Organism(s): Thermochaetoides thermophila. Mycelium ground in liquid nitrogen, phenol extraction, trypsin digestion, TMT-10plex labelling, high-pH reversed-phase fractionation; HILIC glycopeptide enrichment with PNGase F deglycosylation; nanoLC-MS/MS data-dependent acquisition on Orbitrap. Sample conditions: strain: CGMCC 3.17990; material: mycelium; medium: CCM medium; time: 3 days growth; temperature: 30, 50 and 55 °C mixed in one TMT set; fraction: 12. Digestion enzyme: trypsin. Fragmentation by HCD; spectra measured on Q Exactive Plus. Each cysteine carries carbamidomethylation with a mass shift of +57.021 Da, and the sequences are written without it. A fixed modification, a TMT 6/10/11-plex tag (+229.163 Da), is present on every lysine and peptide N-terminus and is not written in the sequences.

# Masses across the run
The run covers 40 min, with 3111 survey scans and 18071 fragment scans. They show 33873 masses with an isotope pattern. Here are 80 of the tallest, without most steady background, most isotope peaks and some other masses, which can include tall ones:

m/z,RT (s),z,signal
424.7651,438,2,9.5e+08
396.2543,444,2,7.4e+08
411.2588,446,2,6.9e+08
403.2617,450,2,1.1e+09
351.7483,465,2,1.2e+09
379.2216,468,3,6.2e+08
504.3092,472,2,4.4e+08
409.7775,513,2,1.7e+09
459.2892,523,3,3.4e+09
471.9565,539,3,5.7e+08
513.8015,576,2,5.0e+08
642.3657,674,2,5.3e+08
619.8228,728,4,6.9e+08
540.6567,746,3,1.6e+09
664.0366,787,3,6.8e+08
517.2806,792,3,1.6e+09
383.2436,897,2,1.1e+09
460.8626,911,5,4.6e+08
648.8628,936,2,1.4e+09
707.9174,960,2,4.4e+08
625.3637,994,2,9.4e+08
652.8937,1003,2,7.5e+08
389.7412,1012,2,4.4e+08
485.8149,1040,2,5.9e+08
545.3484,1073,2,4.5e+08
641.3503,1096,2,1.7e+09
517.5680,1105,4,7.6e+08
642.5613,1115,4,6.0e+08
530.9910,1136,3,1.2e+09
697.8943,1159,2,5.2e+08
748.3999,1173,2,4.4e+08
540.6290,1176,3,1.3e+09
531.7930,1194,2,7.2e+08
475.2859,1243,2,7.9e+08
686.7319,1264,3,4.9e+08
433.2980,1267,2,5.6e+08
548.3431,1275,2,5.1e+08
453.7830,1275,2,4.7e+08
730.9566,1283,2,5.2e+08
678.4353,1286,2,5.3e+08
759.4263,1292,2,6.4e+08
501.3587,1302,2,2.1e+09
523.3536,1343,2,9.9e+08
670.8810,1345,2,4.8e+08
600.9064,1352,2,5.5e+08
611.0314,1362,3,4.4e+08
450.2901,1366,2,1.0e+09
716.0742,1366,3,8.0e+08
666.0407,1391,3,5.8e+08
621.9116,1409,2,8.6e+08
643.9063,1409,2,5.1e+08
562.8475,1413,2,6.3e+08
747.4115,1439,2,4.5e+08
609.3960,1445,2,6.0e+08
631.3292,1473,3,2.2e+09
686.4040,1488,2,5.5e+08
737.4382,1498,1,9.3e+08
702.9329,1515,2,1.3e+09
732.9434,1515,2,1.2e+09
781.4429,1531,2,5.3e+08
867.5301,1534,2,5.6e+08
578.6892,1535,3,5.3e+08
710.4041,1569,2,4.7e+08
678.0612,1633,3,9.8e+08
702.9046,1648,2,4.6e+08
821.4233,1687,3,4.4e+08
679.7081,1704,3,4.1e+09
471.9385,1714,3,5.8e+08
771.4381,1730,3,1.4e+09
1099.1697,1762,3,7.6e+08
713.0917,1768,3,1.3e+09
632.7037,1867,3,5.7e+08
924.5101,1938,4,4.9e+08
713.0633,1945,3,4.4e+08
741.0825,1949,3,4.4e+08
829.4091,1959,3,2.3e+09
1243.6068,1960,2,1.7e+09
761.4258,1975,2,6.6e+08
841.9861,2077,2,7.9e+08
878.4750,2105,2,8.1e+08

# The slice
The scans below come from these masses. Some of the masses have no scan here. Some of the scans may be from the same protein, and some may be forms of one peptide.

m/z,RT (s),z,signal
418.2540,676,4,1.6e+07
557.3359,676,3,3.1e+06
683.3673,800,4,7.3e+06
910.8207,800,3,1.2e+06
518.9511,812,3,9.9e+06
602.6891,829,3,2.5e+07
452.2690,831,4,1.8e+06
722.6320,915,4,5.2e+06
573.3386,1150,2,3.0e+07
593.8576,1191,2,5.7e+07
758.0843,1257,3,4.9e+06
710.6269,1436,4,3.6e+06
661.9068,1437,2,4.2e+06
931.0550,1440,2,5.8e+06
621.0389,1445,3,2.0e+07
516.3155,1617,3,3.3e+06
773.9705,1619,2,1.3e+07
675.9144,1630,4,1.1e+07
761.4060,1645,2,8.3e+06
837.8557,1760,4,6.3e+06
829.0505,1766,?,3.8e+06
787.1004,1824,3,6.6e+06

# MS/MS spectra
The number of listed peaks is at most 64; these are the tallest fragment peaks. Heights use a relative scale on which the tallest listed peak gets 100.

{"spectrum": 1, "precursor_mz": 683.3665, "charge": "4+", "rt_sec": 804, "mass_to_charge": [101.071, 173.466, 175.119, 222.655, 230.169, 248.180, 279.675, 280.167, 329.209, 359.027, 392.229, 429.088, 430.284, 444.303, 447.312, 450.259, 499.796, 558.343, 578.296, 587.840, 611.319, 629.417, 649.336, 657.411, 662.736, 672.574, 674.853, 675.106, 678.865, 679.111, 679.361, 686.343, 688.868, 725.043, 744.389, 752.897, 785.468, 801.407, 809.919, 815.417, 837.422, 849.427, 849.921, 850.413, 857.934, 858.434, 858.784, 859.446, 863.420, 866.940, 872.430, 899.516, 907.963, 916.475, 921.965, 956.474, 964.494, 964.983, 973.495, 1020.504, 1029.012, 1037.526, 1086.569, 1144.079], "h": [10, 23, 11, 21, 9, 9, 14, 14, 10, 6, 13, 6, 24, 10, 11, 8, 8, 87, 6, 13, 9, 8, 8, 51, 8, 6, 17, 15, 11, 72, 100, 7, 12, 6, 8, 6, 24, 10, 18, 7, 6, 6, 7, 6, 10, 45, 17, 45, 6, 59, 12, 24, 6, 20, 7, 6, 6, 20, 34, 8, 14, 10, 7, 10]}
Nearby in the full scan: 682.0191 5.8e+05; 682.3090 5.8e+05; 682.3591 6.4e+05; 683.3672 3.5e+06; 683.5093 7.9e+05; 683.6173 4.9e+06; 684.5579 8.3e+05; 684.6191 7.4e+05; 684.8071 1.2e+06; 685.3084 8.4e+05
Suggested sequence: SLQVQNVNNQSDKEEDRLR
Certainty: 0.99
Close rivals: none
Annotation: p-NH3^4+ isotope at 679.36; b3 at 558.34; p-NH3^4+ at 679.11; y12^2+ at 866.94; b4 at 657.41; y12-NH3^2+ at 858.43; y14^2+ at 973.50; b6 at 899.52; b5 at 785.47; b2 at 430.28; y3^2+ at 222.66; y13^2+ at 916.48; y14-NH3^2+ at 964.98; y11^2+ at 809.92; y15-NH3^2+ at 1029.01; y4^2+ at 280.17; y7^3+ at 392.23; y7^2+ at 587.84; y9^2+ at 688.87; y1 at 175.12; p-H2O^4+ at 678.87; y12-H2O^2+ at 857.93; y3 at 444.30; y11-NH3^2+ at 801.41; b16^2+ at 1144.08; y15^2+ at 1037.53; immonium Q at 101.07; intact tag at 230.17; y13^3+ at 611.32; a4 at 629.42; y14^3+ at 649.34; y10-NH3^2+ at 744.39; b15^2+ at 1086.57; y16^3+ at 725.04; y13-NH3^2+ at 907.96; y10^2+ at 752.90; y12^3+ at 578.30; y14-H2O^2+ at 964.49

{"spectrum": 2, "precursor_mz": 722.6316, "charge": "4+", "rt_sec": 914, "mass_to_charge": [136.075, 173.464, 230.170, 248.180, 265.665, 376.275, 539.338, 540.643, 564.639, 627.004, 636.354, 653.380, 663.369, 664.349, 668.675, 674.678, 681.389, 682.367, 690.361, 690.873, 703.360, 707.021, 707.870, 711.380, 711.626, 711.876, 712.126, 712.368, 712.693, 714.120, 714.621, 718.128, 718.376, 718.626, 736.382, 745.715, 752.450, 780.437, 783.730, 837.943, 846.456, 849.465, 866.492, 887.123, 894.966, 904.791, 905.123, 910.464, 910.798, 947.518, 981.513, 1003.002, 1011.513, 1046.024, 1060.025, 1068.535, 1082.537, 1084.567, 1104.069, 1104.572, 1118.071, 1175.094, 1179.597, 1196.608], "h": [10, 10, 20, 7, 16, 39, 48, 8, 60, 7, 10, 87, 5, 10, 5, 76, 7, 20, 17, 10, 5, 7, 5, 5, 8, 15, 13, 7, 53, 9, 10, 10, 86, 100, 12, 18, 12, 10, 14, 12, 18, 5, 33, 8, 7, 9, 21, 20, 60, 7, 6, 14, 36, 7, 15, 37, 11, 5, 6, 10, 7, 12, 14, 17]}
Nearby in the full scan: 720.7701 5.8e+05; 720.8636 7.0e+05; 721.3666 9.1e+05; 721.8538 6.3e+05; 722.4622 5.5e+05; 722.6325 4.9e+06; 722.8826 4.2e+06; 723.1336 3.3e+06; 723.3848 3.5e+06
Suggested sequence: GSRPAVYTYRPVDNTDNVNYK
Certainty: 0.99
Close rivals: none
Annotation: p-NH3^4+ isotope at 718.63; y3 at 653.38; p-NH3^4+ at 718.38; b16^3+ at 674.68; b13^3+ at 564.64; b17^3+ at 712.69; y2 at 539.34; y1 at 376.28; b17^2+ at 1068.54; b16^2+ at 1011.51; y5 at 866.49; b10-NH3^2+ at 682.37; intact tag at 230.17; b18^3+ at 745.72; b13^2+ at 846.46; y8 at 1196.61; b3^2+ at 265.67; b17-NH3^2+ at 1060.03; b16-NH3^2+ at 1003.00; b19^3+ at 783.73; y18^2+ at 1179.60; y4 at 752.45; b13-NH3^2+ at 837.94; b19^2+ at 1175.09; y3-NH3 at 636.35; immonium Y at 136.08; p-H2O^4+ at 718.13; b5-NH3 at 681.39; y15^2+ at 1046.02; b18^2+ at 1118.07; b14-NH3^2+ at 894.97; y6 at 981.51; y5-NH3 at 849.47

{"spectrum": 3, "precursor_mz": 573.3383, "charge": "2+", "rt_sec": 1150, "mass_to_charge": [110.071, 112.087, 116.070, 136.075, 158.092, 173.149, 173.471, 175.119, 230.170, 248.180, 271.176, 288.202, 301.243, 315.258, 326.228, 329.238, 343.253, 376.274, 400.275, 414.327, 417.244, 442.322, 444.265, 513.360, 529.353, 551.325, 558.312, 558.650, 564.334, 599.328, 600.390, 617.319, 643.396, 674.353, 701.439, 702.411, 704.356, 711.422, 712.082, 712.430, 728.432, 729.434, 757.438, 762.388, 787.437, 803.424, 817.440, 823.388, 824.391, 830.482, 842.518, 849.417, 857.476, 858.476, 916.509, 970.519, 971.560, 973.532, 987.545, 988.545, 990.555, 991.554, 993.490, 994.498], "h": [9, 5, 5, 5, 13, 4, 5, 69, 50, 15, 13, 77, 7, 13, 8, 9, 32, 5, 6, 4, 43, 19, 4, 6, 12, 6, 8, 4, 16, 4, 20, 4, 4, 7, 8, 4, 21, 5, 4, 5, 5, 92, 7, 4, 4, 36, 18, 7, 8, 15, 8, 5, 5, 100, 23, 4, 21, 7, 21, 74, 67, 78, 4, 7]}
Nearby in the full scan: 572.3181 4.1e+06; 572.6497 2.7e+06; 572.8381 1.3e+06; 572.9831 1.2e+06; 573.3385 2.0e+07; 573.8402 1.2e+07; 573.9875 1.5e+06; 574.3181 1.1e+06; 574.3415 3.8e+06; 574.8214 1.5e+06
Suggested sequence: LVSAEELR
Certainty: 0.90
Close rivals: none
Annotation: b6 at 858.48; b5 at 729.43; y2 at 288.20; y1 at 175.12; intact tag at 230.17; y3 at 417.24; y7 at 803.42; b1 at 343.25; y6 at 704.36; b7 at 971.56; b4 at 600.39; b2 at 442.32; p-H2O^2+ at 564.33; a6 at 830.48; a1 at 315.26; y1-NH3 at 158.09; y2-NH3 at 271.18; b3 at 529.35; a5 at 701.44; immonium R-NH3 at 112.09; b5-H2O at 711.42; a2 at 414.33; y5 at 617.32

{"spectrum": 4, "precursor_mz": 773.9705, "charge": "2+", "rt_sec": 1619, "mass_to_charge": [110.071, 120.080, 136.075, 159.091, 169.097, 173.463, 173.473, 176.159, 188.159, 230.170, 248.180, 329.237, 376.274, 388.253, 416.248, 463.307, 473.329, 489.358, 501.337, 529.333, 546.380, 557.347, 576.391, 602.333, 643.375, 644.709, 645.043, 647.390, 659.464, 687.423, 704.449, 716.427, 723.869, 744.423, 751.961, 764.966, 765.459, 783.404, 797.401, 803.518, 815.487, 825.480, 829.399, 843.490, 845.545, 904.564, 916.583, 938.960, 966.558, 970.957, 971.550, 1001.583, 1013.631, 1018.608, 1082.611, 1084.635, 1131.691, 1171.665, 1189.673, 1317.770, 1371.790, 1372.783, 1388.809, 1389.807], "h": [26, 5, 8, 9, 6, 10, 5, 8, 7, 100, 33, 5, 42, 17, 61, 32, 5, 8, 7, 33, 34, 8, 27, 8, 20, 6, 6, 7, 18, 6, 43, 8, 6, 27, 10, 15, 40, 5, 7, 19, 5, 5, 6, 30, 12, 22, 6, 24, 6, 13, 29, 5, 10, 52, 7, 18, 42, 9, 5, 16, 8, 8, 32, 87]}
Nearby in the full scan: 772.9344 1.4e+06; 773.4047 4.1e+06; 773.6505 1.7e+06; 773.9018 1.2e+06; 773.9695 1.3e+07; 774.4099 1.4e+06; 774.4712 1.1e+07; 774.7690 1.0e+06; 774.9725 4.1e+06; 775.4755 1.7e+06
Suggested sequence: WINTVQLSK
Certainty: 0.99
Close rivals: none
Annotation: intact tag at 230.17; b1 at 416.25; y7 at 1018.61; y4 at 704.45; y1 at 376.27; y8 at 1131.69; p-NH3^2+ at 765.46; b2 at 529.33; y2 at 463.31; b5 at 843.49; b6 at 971.55; b4 at 744.42; y3 at 576.39; y6 at 904.56; b3 at 643.38; y5 at 803.52; b7 at 1084.64; a1 at 388.25; p-H2O^2+ at 764.97; b8 at 1171.67; immonium W at 159.09; y8-H2O^2+ at 557.35; a4 at 716.43; a2 at 501.34; y4-NH3 at 687.42; b5-H2O at 825.48; y7-NH3 at 1001.58

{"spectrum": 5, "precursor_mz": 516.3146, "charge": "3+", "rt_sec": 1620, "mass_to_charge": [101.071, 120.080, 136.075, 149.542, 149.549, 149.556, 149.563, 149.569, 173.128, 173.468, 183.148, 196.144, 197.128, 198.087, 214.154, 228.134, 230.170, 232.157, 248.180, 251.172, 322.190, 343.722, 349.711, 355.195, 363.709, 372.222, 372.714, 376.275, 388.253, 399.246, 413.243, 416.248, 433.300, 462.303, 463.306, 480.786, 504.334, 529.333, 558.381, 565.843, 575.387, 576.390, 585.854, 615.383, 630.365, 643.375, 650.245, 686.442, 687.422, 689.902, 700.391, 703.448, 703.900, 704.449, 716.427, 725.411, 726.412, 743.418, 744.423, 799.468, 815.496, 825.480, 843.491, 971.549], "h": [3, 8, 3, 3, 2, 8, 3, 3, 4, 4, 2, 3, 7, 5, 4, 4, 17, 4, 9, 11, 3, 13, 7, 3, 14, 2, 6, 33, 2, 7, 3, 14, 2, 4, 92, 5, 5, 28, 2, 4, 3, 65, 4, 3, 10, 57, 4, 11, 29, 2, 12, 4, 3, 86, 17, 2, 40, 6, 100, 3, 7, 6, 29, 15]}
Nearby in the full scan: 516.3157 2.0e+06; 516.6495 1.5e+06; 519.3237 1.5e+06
The same neutral mass as scan 4, at another charge and at about the same time. The peaks in common include that scan's b3, b4, b5, b6, y1, y2, y3 and y4.
Suggested sequence: WINTVQLSK
Certainty: 0.99
Close rivals: none
Annotation: b4 at 744.42; y2 at 463.31; y4 at 704.45; y3 at 576.39; b3 at 643.38; b4-H2O at 726.41; y1 at 376.28; b5 at 843.49; y4-NH3 at 687.42; b2 at 529.33; intact tag at 230.17; a4 at 716.43; b6 at 971.55; b1 at 416.25; y4-H2O^2+ at 343.72; y4-H2O at 686.44; a5 at 815.50; b5-H2O at 825.48; y2^2+ at 232.16; IN internal at 228.13; immonium Q at 101.07; a3 at 615.38; a1 at 388.25; y3-H2O at 558.38

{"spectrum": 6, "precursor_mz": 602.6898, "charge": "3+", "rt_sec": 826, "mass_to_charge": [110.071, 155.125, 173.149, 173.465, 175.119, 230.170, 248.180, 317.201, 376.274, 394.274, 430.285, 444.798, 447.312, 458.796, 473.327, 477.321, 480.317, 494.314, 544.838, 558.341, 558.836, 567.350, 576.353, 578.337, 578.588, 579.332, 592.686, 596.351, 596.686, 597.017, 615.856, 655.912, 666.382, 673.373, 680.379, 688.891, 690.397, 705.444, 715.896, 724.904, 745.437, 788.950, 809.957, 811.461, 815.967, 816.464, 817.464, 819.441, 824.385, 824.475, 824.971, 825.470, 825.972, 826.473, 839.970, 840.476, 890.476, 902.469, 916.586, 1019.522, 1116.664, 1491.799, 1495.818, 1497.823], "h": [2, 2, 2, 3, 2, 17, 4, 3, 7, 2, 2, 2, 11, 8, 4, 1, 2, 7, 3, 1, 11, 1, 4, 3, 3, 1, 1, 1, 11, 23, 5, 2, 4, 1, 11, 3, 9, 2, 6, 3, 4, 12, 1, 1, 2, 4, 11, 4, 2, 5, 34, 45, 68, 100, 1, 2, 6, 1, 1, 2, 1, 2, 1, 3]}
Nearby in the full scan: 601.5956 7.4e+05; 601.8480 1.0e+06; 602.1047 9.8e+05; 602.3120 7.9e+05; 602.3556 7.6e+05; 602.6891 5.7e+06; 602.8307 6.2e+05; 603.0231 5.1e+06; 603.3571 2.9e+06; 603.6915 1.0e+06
Suggested sequence: SLKEAENEAK
Certainty: 0.99
Close rivals: none
Annotation: p-NH3^3+ at 597.02; intact tag at 230.17; p-H2O^3+ at 596.69; y2 at 447.31; b8^2+ at 680.38; b6^2+ at 558.84; y4 at 690.40; b4^2+ at 458.80; b5^2+ at 494.31; y1 at 376.27; y6 at 890.48; b9^2+ at 715.90; b7^2+ at 615.86; y5 at 819.44; y3 at 576.35; y9^2+ at 745.44; b1 at 317.20; y8^2+ at 688.89; y7 at 1019.52; b3^2+ at 394.27; b2 at 430.29; y3-H2O at 558.34; b4 at 916.59; y4-NH3 at 673.37; b6 at 1116.66

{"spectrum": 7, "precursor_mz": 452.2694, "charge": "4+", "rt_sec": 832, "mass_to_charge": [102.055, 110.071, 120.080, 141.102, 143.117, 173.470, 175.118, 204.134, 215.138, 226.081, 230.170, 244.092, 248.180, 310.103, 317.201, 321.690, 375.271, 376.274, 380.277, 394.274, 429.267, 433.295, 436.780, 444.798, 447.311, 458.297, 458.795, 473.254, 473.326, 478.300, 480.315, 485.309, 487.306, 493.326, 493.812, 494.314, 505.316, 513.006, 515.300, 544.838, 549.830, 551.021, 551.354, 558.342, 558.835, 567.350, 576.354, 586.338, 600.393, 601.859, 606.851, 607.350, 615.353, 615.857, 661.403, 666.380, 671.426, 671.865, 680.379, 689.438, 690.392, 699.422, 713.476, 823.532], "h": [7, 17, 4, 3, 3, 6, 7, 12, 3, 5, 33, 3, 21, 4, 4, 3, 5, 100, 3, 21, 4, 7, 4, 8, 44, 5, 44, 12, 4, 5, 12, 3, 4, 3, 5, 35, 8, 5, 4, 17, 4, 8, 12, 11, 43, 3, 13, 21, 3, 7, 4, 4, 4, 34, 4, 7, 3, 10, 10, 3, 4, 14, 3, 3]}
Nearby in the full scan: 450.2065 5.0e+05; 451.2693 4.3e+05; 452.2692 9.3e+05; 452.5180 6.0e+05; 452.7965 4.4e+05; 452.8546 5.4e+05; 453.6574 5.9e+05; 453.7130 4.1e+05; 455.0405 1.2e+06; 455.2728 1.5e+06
Same neutral mass as scan 6, in a different charge state and at about the same time. Shared peaks include scan 6's b5^2+, b6^2+, b7^2+, b8^2+, y1, y2, y3 and y4.
Suggested sequence: SLKEAENEAK
Certainty: 0.99
Close rivals: none
Annotation: y1 at 376.27; y2 at 447.31; b4^2+ at 458.80; b6^2+ at 558.84; b5^2+ at 494.31; b7^2+ at 615.86; intact tag at 230.17; b3^2+ at 394.27; y3 at 576.35; y3-H2O at 558.34; b8^2+ at 680.38; b8-NH3^2+ at 671.87; immonium E at 102.06; EN-H2O internal at 226.08; KE internal at 487.31; y4 at 690.39; b7-H2O^2+ isotope at 607.35; b6-H2O^2+ at 549.83; b1 at 317.20; b7-H2O^2+ at 606.85; b5-H2O^2+ at 485.31; LKEA internal at 671.43; LKE internal at 600.39; EN internal at 244.09

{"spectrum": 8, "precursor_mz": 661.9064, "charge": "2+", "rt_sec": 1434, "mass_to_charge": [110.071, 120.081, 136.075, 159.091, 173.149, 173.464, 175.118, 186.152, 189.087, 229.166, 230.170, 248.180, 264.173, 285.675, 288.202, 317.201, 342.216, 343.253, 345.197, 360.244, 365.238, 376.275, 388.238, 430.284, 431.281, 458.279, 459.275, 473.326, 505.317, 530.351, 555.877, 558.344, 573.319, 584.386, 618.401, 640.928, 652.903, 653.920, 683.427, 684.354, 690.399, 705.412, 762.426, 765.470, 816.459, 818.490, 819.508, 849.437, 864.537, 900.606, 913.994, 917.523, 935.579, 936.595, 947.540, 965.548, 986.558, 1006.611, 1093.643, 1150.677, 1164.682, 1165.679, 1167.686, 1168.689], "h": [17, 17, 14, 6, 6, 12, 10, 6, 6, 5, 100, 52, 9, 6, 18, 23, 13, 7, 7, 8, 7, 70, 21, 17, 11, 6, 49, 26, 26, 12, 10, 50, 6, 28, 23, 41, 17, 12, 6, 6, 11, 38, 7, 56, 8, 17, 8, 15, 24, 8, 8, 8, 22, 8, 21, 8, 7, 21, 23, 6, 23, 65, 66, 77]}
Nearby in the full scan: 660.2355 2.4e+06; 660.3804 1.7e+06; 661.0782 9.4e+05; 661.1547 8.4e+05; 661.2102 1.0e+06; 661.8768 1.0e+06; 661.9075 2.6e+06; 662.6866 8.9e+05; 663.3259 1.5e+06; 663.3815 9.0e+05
Suggested sequence: SAAVFLEK
Certainty: 0.99
Close rivals: none
Annotation: intact tag at 230.17; y1 at 376.28; y4 at 765.47; b4 at 558.34; b3 at 459.28; b5 at 705.41; y2 at 505.32; y5 at 864.54; y3 at 618.40; b1 at 317.20; y6 at 935.58; b7 at 947.54; b2 at 388.24; y7 at 1006.61; p-H2O^2+ at 652.90; immonium F at 120.08; b6 at 818.49; a4 at 530.35; a3 at 431.28; a2 at 360.24

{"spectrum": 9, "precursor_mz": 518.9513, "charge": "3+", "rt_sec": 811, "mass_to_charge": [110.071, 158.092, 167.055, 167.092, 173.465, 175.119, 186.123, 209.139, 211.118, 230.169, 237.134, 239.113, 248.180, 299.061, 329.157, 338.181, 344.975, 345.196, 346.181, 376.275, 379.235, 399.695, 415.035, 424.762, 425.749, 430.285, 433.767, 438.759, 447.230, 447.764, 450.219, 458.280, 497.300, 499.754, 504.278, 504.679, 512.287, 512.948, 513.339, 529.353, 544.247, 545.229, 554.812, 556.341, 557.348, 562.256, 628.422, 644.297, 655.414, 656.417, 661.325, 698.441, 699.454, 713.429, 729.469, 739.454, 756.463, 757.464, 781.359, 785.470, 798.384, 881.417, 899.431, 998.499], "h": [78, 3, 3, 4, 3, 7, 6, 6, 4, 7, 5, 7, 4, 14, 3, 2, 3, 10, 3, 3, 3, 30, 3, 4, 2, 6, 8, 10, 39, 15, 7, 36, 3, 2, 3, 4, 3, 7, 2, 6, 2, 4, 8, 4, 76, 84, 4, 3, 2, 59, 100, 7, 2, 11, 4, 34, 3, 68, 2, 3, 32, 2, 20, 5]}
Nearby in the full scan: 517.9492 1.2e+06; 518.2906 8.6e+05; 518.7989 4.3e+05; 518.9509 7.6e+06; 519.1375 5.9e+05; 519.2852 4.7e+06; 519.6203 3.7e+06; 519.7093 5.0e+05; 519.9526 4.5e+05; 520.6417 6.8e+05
Suggested sequence: DIVVTHVDTNGR
Certainty: 0.99
Close rivals: none
Annotation: y6 at 661.33; y5 at 562.26; immonium H at 110.07; b3 at 557.35; b5 at 757.46; b4 at 656.42; y4 at 447.23; b2 at 458.28; b5-H2O at 739.45; y7 at 798.38; y7^2+ at 399.70; y8 at 899.43; b6^2+ at 447.76; b6-H2O^2+ at 438.76; b1 at 345.20; b8^2+ at 554.81; intact tag at 230.17; p-H2O^3+ at 512.95; y1 at 175.12; y8^2+ at 450.22; TH internal at 239.11; a2 at 430.29; HV-CO internal at 209.14; a3 at 529.35; y9 at 998.50; HV internal at 237.13; a4 at 628.42; a5 at 729.47; y5-NH3 at 545.23; TH-CO internal at 211.12; y1-NH3 at 158.09; b7^2+ at 497.30; y3 at 346.18; y6-NH3 at 644.30; y3-NH3 at 329.16; y8-H2O at 881.42; y5-H2O at 544.25; y7-NH3 at 781.36; VTH internal at 338.18; y9^2+ at 499.75

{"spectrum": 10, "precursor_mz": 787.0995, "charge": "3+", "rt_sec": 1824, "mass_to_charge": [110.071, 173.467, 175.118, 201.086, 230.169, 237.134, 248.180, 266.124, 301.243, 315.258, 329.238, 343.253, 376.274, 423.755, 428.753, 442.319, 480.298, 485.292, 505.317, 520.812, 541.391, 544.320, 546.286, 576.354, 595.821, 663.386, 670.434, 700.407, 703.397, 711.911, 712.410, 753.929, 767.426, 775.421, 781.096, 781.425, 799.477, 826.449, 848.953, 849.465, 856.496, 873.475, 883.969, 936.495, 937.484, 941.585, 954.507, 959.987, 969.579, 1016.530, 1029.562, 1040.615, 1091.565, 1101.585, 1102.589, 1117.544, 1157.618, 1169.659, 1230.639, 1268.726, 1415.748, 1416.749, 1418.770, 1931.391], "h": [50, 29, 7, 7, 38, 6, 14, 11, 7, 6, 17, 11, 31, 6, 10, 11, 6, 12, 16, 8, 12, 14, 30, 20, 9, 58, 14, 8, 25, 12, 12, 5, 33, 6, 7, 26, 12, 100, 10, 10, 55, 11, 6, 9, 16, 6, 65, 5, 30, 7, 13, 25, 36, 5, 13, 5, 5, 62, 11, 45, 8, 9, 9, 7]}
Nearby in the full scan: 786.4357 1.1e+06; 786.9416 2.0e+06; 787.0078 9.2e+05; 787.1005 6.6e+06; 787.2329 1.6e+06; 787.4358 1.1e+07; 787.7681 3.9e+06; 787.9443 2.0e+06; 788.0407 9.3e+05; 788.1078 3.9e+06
Suggested sequence: VLVEEGLAEVHQYSAEK
Certainty: 0.99
Close rivals: none
Annotation: y5 at 826.45; y6 at 954.51; b9 at 1169.66; y4 at 663.39; b6 at 856.50; immonium H at 110.07; b10 at 1268.73; intact tag at 230.17; y7 at 1091.57; b12^2+ at 767.43; y1 at 376.27; b7 at 969.58; y7^2+ at 546.29; p-NH3^3+ at 781.43; b11^2+ at 703.40; b8 at 1040.62; y3 at 576.35; b1 at 329.24; y2 at 505.32; y6-NH3 at 937.48; b4 at 670.43; b3 at 541.39; b5 at 799.48; HQ internal at 266.12; b2 at 442.32; b13^2+ at 848.95; y8^2+ at 595.82; y6-H2O at 936.50; p-H2O^3+ at 781.10; a1 at 301.24; AE internal at 201.09; VH internal at 237.13; a7 at 941.59

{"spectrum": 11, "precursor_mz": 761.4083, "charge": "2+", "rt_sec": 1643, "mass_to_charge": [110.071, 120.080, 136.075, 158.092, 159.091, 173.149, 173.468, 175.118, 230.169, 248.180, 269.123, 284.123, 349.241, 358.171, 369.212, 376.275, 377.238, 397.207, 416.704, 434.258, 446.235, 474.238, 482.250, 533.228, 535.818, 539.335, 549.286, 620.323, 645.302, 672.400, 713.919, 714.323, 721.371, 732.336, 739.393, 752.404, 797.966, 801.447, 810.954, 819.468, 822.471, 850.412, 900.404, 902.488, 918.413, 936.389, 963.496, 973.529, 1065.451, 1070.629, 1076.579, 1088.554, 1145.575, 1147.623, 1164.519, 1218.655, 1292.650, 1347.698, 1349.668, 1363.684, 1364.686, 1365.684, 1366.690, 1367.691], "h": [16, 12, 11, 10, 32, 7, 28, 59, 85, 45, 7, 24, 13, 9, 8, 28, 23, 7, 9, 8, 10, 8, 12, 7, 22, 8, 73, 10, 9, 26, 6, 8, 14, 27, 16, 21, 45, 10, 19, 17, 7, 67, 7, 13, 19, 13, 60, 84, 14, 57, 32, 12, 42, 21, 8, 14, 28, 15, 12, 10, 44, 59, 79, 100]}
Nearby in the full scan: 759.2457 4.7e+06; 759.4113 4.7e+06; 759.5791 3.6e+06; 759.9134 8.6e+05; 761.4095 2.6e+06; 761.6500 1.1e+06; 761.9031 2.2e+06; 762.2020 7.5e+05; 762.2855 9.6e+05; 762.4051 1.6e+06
Suggested sequence: FGN(deam)ATELLAAER
Certainty: 0.99
Close rivals: none
Annotation: intact tag at 230.17; y9 at 973.53; b3 at 549.29; b6 at 850.41; b7 at 963.50; y1 at 175.12; y11 at 1145.58; b8 at 1076.58; y6 at 672.40; b1 at 377.24; p-H2O^2+ at 752.40; b9 at 1147.62; b11 at 1347.70; b10 at 1218.66; b5 at 721.37; y8 at 902.49; a1 at 349.24; y10 at 1088.55; immonium F at 120.08; y4 at 446.24; b4 at 620.32; y1-NH3 at 158.09; y7 at 801.45; y3-NH3 at 358.17; b2 at 434.26

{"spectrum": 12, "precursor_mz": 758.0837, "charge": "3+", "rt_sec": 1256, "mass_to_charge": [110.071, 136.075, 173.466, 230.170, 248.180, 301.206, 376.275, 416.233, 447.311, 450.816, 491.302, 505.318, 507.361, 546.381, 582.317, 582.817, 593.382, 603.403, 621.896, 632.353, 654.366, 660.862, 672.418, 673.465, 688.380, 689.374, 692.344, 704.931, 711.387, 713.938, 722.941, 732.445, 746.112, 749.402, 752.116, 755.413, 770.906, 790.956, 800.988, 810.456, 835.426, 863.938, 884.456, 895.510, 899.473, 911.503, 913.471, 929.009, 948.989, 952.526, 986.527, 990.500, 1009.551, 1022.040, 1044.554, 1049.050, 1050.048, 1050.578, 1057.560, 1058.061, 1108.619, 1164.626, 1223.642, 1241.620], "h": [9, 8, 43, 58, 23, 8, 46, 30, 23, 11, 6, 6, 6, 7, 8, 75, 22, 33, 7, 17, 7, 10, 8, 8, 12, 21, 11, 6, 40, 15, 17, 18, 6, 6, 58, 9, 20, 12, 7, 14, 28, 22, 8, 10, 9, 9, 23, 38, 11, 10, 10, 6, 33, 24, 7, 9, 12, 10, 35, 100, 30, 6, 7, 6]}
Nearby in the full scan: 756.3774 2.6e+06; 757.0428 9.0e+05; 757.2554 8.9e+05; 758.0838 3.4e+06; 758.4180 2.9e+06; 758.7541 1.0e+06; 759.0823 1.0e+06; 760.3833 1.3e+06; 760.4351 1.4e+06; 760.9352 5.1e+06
Suggested sequence: ADFEKDVGGYEGVAK
Certainty: 0.99
Close rivals: none
Annotation: b6^2+ at 582.82; intact tag at 230.17; y1 at 376.28; y13^2+ at 929.01; y8 at 1009.55; y4 at 603.40; b2 at 416.23; y9 at 1108.62; b11^2+ at 835.43; b13^2+ at 913.47; y2 at 447.31; b12^2+ at 863.94; b9^2+ at 689.37; b10^2+ at 770.91; y5 at 732.45; b7^2+ at 632.35; y11^2+ at 790.96; b14^2+ at 948.99; b4 at 692.34; y6 at 895.51; y7 at 952.53; y14^2+ at 986.53; b8^2+ at 660.86; b1 at 301.21; immonium Y at 136.08; y10 at 1223.64; y3 at 546.38; b6 at 1164.63; DFEK internal at 749.40

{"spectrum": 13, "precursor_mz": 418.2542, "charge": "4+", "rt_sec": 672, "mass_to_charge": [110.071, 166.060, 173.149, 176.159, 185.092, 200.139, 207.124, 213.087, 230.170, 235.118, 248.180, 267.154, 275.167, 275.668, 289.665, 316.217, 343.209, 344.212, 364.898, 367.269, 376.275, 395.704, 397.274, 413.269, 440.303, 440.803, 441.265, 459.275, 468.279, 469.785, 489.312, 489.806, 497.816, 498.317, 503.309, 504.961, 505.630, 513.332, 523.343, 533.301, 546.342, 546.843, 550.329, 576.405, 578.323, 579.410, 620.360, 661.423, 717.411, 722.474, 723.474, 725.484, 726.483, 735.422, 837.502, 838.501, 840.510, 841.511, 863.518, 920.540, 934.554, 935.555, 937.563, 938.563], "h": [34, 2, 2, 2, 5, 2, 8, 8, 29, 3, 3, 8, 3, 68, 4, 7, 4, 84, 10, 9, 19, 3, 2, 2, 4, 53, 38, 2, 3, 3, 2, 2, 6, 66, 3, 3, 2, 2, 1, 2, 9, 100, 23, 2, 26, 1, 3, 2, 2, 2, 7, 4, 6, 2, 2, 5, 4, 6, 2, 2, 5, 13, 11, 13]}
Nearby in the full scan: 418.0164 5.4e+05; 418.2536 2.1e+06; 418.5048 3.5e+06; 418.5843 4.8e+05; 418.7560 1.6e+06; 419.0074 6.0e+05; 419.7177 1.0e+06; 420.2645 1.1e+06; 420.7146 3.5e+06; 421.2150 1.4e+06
Suggested sequence: NPHPDFKK
Certainty: 0.99
Close rivals: none
Annotation: y5^2+ at 546.84; b1 at 344.21; y4^2+ at 498.32; y3^2+ at 440.80; b2 at 441.27; immonium H at 110.07; intact tag at 230.17; b3 at 578.32; a3 at 550.33; y1 at 376.28; y5^3+ at 364.90; y2^2+ at 367.27; PD internal at 213.09; PH-CO internal at 207.12; a1 at 316.22; PD-CO internal at 185.09; b3^2+ at 289.67; PH internal at 235.12; b5^2+ at 395.70; DFK internal at 620.36; PDFK internal at 717.41; y4-H2O^2+ at 489.31; a2 at 413.27; y4-NH3^2+ at 489.81

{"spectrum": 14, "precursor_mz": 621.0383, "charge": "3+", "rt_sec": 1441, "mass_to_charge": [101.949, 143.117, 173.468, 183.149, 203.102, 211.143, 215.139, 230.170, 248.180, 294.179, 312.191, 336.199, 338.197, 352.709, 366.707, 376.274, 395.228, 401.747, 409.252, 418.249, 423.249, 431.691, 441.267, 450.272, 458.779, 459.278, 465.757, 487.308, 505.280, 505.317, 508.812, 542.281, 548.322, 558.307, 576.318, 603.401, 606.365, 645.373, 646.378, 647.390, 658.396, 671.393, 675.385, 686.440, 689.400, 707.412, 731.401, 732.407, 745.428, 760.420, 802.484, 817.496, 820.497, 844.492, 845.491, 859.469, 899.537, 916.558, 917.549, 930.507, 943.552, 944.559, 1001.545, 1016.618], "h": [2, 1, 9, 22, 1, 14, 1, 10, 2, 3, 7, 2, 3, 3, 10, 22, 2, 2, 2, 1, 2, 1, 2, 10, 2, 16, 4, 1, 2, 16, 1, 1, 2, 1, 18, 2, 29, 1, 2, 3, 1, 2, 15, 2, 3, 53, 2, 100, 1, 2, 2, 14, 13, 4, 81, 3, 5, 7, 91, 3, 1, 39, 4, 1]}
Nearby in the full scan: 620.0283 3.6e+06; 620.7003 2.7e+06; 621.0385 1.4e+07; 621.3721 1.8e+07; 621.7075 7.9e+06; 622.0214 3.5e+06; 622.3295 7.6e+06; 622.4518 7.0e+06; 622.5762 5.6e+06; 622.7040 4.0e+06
Suggested sequence: TSSAVGLVPLTTEK
Certainty: 0.99
Close rivals: none
Annotation: b6 at 732.41; y6 at 917.55; b7 at 845.49; y4 at 707.41; b8 at 944.56; y3 at 606.37; PL-CO internal at 183.15; y1 at 376.27; b4 at 576.32; y2 at 505.32; y6^2+ at 459.28; b5 at 675.39; a7 at 817.50; PL internal at 211.14; y5 at 820.50; y6-H2O^2+ at 450.27; intact tag at 230.17; a8 at 916.56; PLT internal at 312.19; y6-H2O at 899.54; a5 at 647.39; y4-H2O at 689.40; PLT-H2O internal at 294.18; b3 at 505.28; y5-H2O^2+ at 401.75; a4 at 548.32; y5-H2O at 802.48; y7^2+ at 508.81; PLTTE internal at 542.28; TT internal at 203.10; b4-H2O at 558.31; LT internal at 215.14; y7 at 1016.62; b2 at 418.25; y2-H2O at 487.31

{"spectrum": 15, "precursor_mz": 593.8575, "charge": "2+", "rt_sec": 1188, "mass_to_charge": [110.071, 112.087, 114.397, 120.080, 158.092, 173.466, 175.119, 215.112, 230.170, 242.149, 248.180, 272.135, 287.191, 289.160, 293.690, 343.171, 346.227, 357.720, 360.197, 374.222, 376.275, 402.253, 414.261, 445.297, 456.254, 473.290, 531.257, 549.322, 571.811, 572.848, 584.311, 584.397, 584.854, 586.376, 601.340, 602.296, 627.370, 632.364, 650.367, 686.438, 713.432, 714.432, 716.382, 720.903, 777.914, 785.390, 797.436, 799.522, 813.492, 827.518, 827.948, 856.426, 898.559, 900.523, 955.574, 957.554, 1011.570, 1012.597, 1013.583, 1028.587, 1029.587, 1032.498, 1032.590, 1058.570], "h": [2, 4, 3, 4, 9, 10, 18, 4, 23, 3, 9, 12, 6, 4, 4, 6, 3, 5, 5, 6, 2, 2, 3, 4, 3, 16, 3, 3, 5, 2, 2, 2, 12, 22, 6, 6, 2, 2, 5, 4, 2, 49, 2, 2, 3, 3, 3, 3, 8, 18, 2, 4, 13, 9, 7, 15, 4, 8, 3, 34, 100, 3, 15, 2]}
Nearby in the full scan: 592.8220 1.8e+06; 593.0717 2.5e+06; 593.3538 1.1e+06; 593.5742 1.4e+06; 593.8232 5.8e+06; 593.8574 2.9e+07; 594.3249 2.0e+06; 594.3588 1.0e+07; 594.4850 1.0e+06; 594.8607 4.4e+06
Suggested sequence: GSVLQLAGGR
Certainty: 0.99
Close rivals: none
Annotation: b5 at 714.43; intact tag at 230.17; b4 at 586.38; y1 at 175.12; b6 at 827.52; b3 at 473.29; b7 at 898.56; y3-NH3 at 272.14; p-H2O^2+ at 584.85; y1-NH3 at 158.09; y9 at 900.52; b9 at 1012.60; y8 at 813.49; b8 at 955.57; y4-NH3 at 343.17; y6 at 601.34; b1 at 287.19; b2 at 374.22; y4 at 360.20; a5 at 686.44; immonium R-NH3 at 112.09; y2-NH3 at 215.11; y3 at 289.16; a3 at 445.30; y5-NH3 at 456.25; LQ internal at 242.15; a6 at 799.52; a2 at 346.23; y6-NH3 at 584.31
Likely interfering peptide: TAFTFTNR, charge 2, m/z 593.82; its peaks: b2 at 402.25; b3 at 549.32; b4 at 650.37; y6 at 785.39; b5 at 797.44; y7 at 856.43

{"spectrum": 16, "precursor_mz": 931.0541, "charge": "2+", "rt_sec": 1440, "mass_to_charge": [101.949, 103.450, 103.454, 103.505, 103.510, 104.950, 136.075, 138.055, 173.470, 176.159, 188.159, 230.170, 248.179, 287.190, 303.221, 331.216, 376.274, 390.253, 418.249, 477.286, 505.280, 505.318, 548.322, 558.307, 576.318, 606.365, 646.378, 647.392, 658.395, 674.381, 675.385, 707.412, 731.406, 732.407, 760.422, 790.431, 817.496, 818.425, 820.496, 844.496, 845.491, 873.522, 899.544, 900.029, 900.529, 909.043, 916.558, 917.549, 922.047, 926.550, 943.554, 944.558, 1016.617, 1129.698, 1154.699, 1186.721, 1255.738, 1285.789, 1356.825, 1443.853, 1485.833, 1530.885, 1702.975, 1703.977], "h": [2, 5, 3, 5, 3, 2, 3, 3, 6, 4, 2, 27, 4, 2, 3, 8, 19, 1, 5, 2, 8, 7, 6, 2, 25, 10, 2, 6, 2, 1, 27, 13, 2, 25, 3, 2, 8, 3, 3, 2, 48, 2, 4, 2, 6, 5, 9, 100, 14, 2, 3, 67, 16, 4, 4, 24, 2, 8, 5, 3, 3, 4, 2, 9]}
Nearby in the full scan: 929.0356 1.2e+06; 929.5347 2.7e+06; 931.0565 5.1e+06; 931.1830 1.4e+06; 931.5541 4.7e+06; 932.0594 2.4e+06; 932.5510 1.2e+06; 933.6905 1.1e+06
The same neutral mass as scan 14, at another charge and at about the same time. Shared peaks include scan 14's b8, y1, y2, y3, y4, y5, y6 and y7.
Suggested sequence: TSSAVGLVPLTTEK
Certainty: 0.99
Close rivals: none
Annotation: y6 at 917.55; b8 at 944.56; b7 at 845.49; intact tag at 230.17; b5 at 675.39; b4 at 576.32; b6 at 732.41; y9 at 1186.72; y1 at 376.27; y7 at 1016.62; p-H2O^2+ at 922.05; y4 at 707.41; y3 at 606.37; a8 at 916.56; b3 at 505.28; a7 at 817.50; y10 at 1285.79; b1 at 331.22; y2 at 505.32; y6-NH3 at 900.53; a5 at 647.39; a4 at 548.32; b2 at 418.25; y11 at 1356.83; y13 at 1530.89; y8 at 1129.70; y6-H2O at 899.54; b10 at 1154.70; y5 at 820.50; y12 at 1443.85; a1 at 303.22; b13 at 1485.83; a3 at 477.29; b11 at 1255.74; b4-H2O at 558.31; b8-H2O at 926.55; a2 at 390.25

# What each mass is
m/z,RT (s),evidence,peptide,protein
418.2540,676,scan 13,NPHPDFKK,Putative FMN binding protein (G0S418)
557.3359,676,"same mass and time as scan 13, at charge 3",NPHPDFKK,Putative FMN binding protein (G0S418)
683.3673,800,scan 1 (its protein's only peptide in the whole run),SLQVQNVNNQSDKEEDRLR,Zinc finger domain-containing protein (G0S7M0) (rests on one peptide)
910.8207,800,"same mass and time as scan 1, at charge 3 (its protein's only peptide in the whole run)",SLQVQNVNNQSDKEEDRLR,Zinc finger domain-containing protein (G0S7M0) (rests on one peptide)
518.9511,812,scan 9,DIVVTHVDTNGR,Probable endonuclease LCL3 (G0S1F7)
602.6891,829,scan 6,SLKEAENEAK,Probable endonuclease LCL3 (G0S1F7)
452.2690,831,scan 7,SLKEAENEAK,Probable endonuclease LCL3 (G0S1F7)
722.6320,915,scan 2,GSRPAVYTYRPVDNTDNVNYK,Gylcosyl hydrolase 115 C-terminal domain-containing protein (G0S2R7)
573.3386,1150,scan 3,LVSAEELR,Ribosomal RNA-processing protein 43 (G0S1P1)
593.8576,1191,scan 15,GSVLQLAGGR,Gylcosyl hydrolase 115 C-terminal domain-containing protein (G0S2R7)
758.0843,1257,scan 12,ADFEKDVGGYEGVAK,Putative FMN binding protein (G0S418)
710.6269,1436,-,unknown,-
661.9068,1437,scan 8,SAAVFLEK,Ribosomal RNA-processing protein 43 (G0S1P1)
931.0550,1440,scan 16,TSSAVGLVPLTTEK,Gylcosyl hydrolase 115 C-terminal domain-containing protein (G0S2R7)
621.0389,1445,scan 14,TSSAVGLVPLTTEK,Gylcosyl hydrolase 115 C-terminal domain-containing protein (G0S2R7)
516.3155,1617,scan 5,WINTVQLSK,Gylcosyl hydrolase 115 C-terminal domain-containing protein (G0S2R7)
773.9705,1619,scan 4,WINTVQLSK,Gylcosyl hydrolase 115 C-terminal domain-containing protein (G0S2R7)
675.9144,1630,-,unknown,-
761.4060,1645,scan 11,FGN(deam)ATELLAAER,Probable endonuclease LCL3 (G0S1F7)
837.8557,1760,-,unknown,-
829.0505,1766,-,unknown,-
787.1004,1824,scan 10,VLVEEGLAEVHQYSAEK,Probable endonuclease LCL3 (G0S1F7)

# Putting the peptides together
- Scans 2, 4, 5, 14, 15 and 16: 4 peptides of Gylcosyl hydrolase 115 C-terminal domain-containing protein (CTHT_0018210, G0S2R7, Chaetomium thermophilum). These scans cover residues 32-41, 84-104, 473-481 and 891-904 of its 1073 residues.
- Scans 3 and 8: 2 peptides of Ribosomal RNA-processing protein 43 (CTHT_0014300, G0S1P1, Chaetomium thermophilum). These scans cover residues 162-169 and 271-278 of its 357 residues.
- Scans 6, 7, 9, 10 and 11: 4 peptides of Probable endonuclease LCL3 (CTHT_0013430, G0S1F7, Chaetomium thermophilum). These scans cover residues 575-603, 650-661 and 861-870 of its 885 residues.
- Scans 12 and 13: 2 peptides of Putative FMN binding protein (CTHT_0022230, G0S418, Chaetomium thermophilum). These scans cover residues 16-23 and 294-308 of its 317 residues.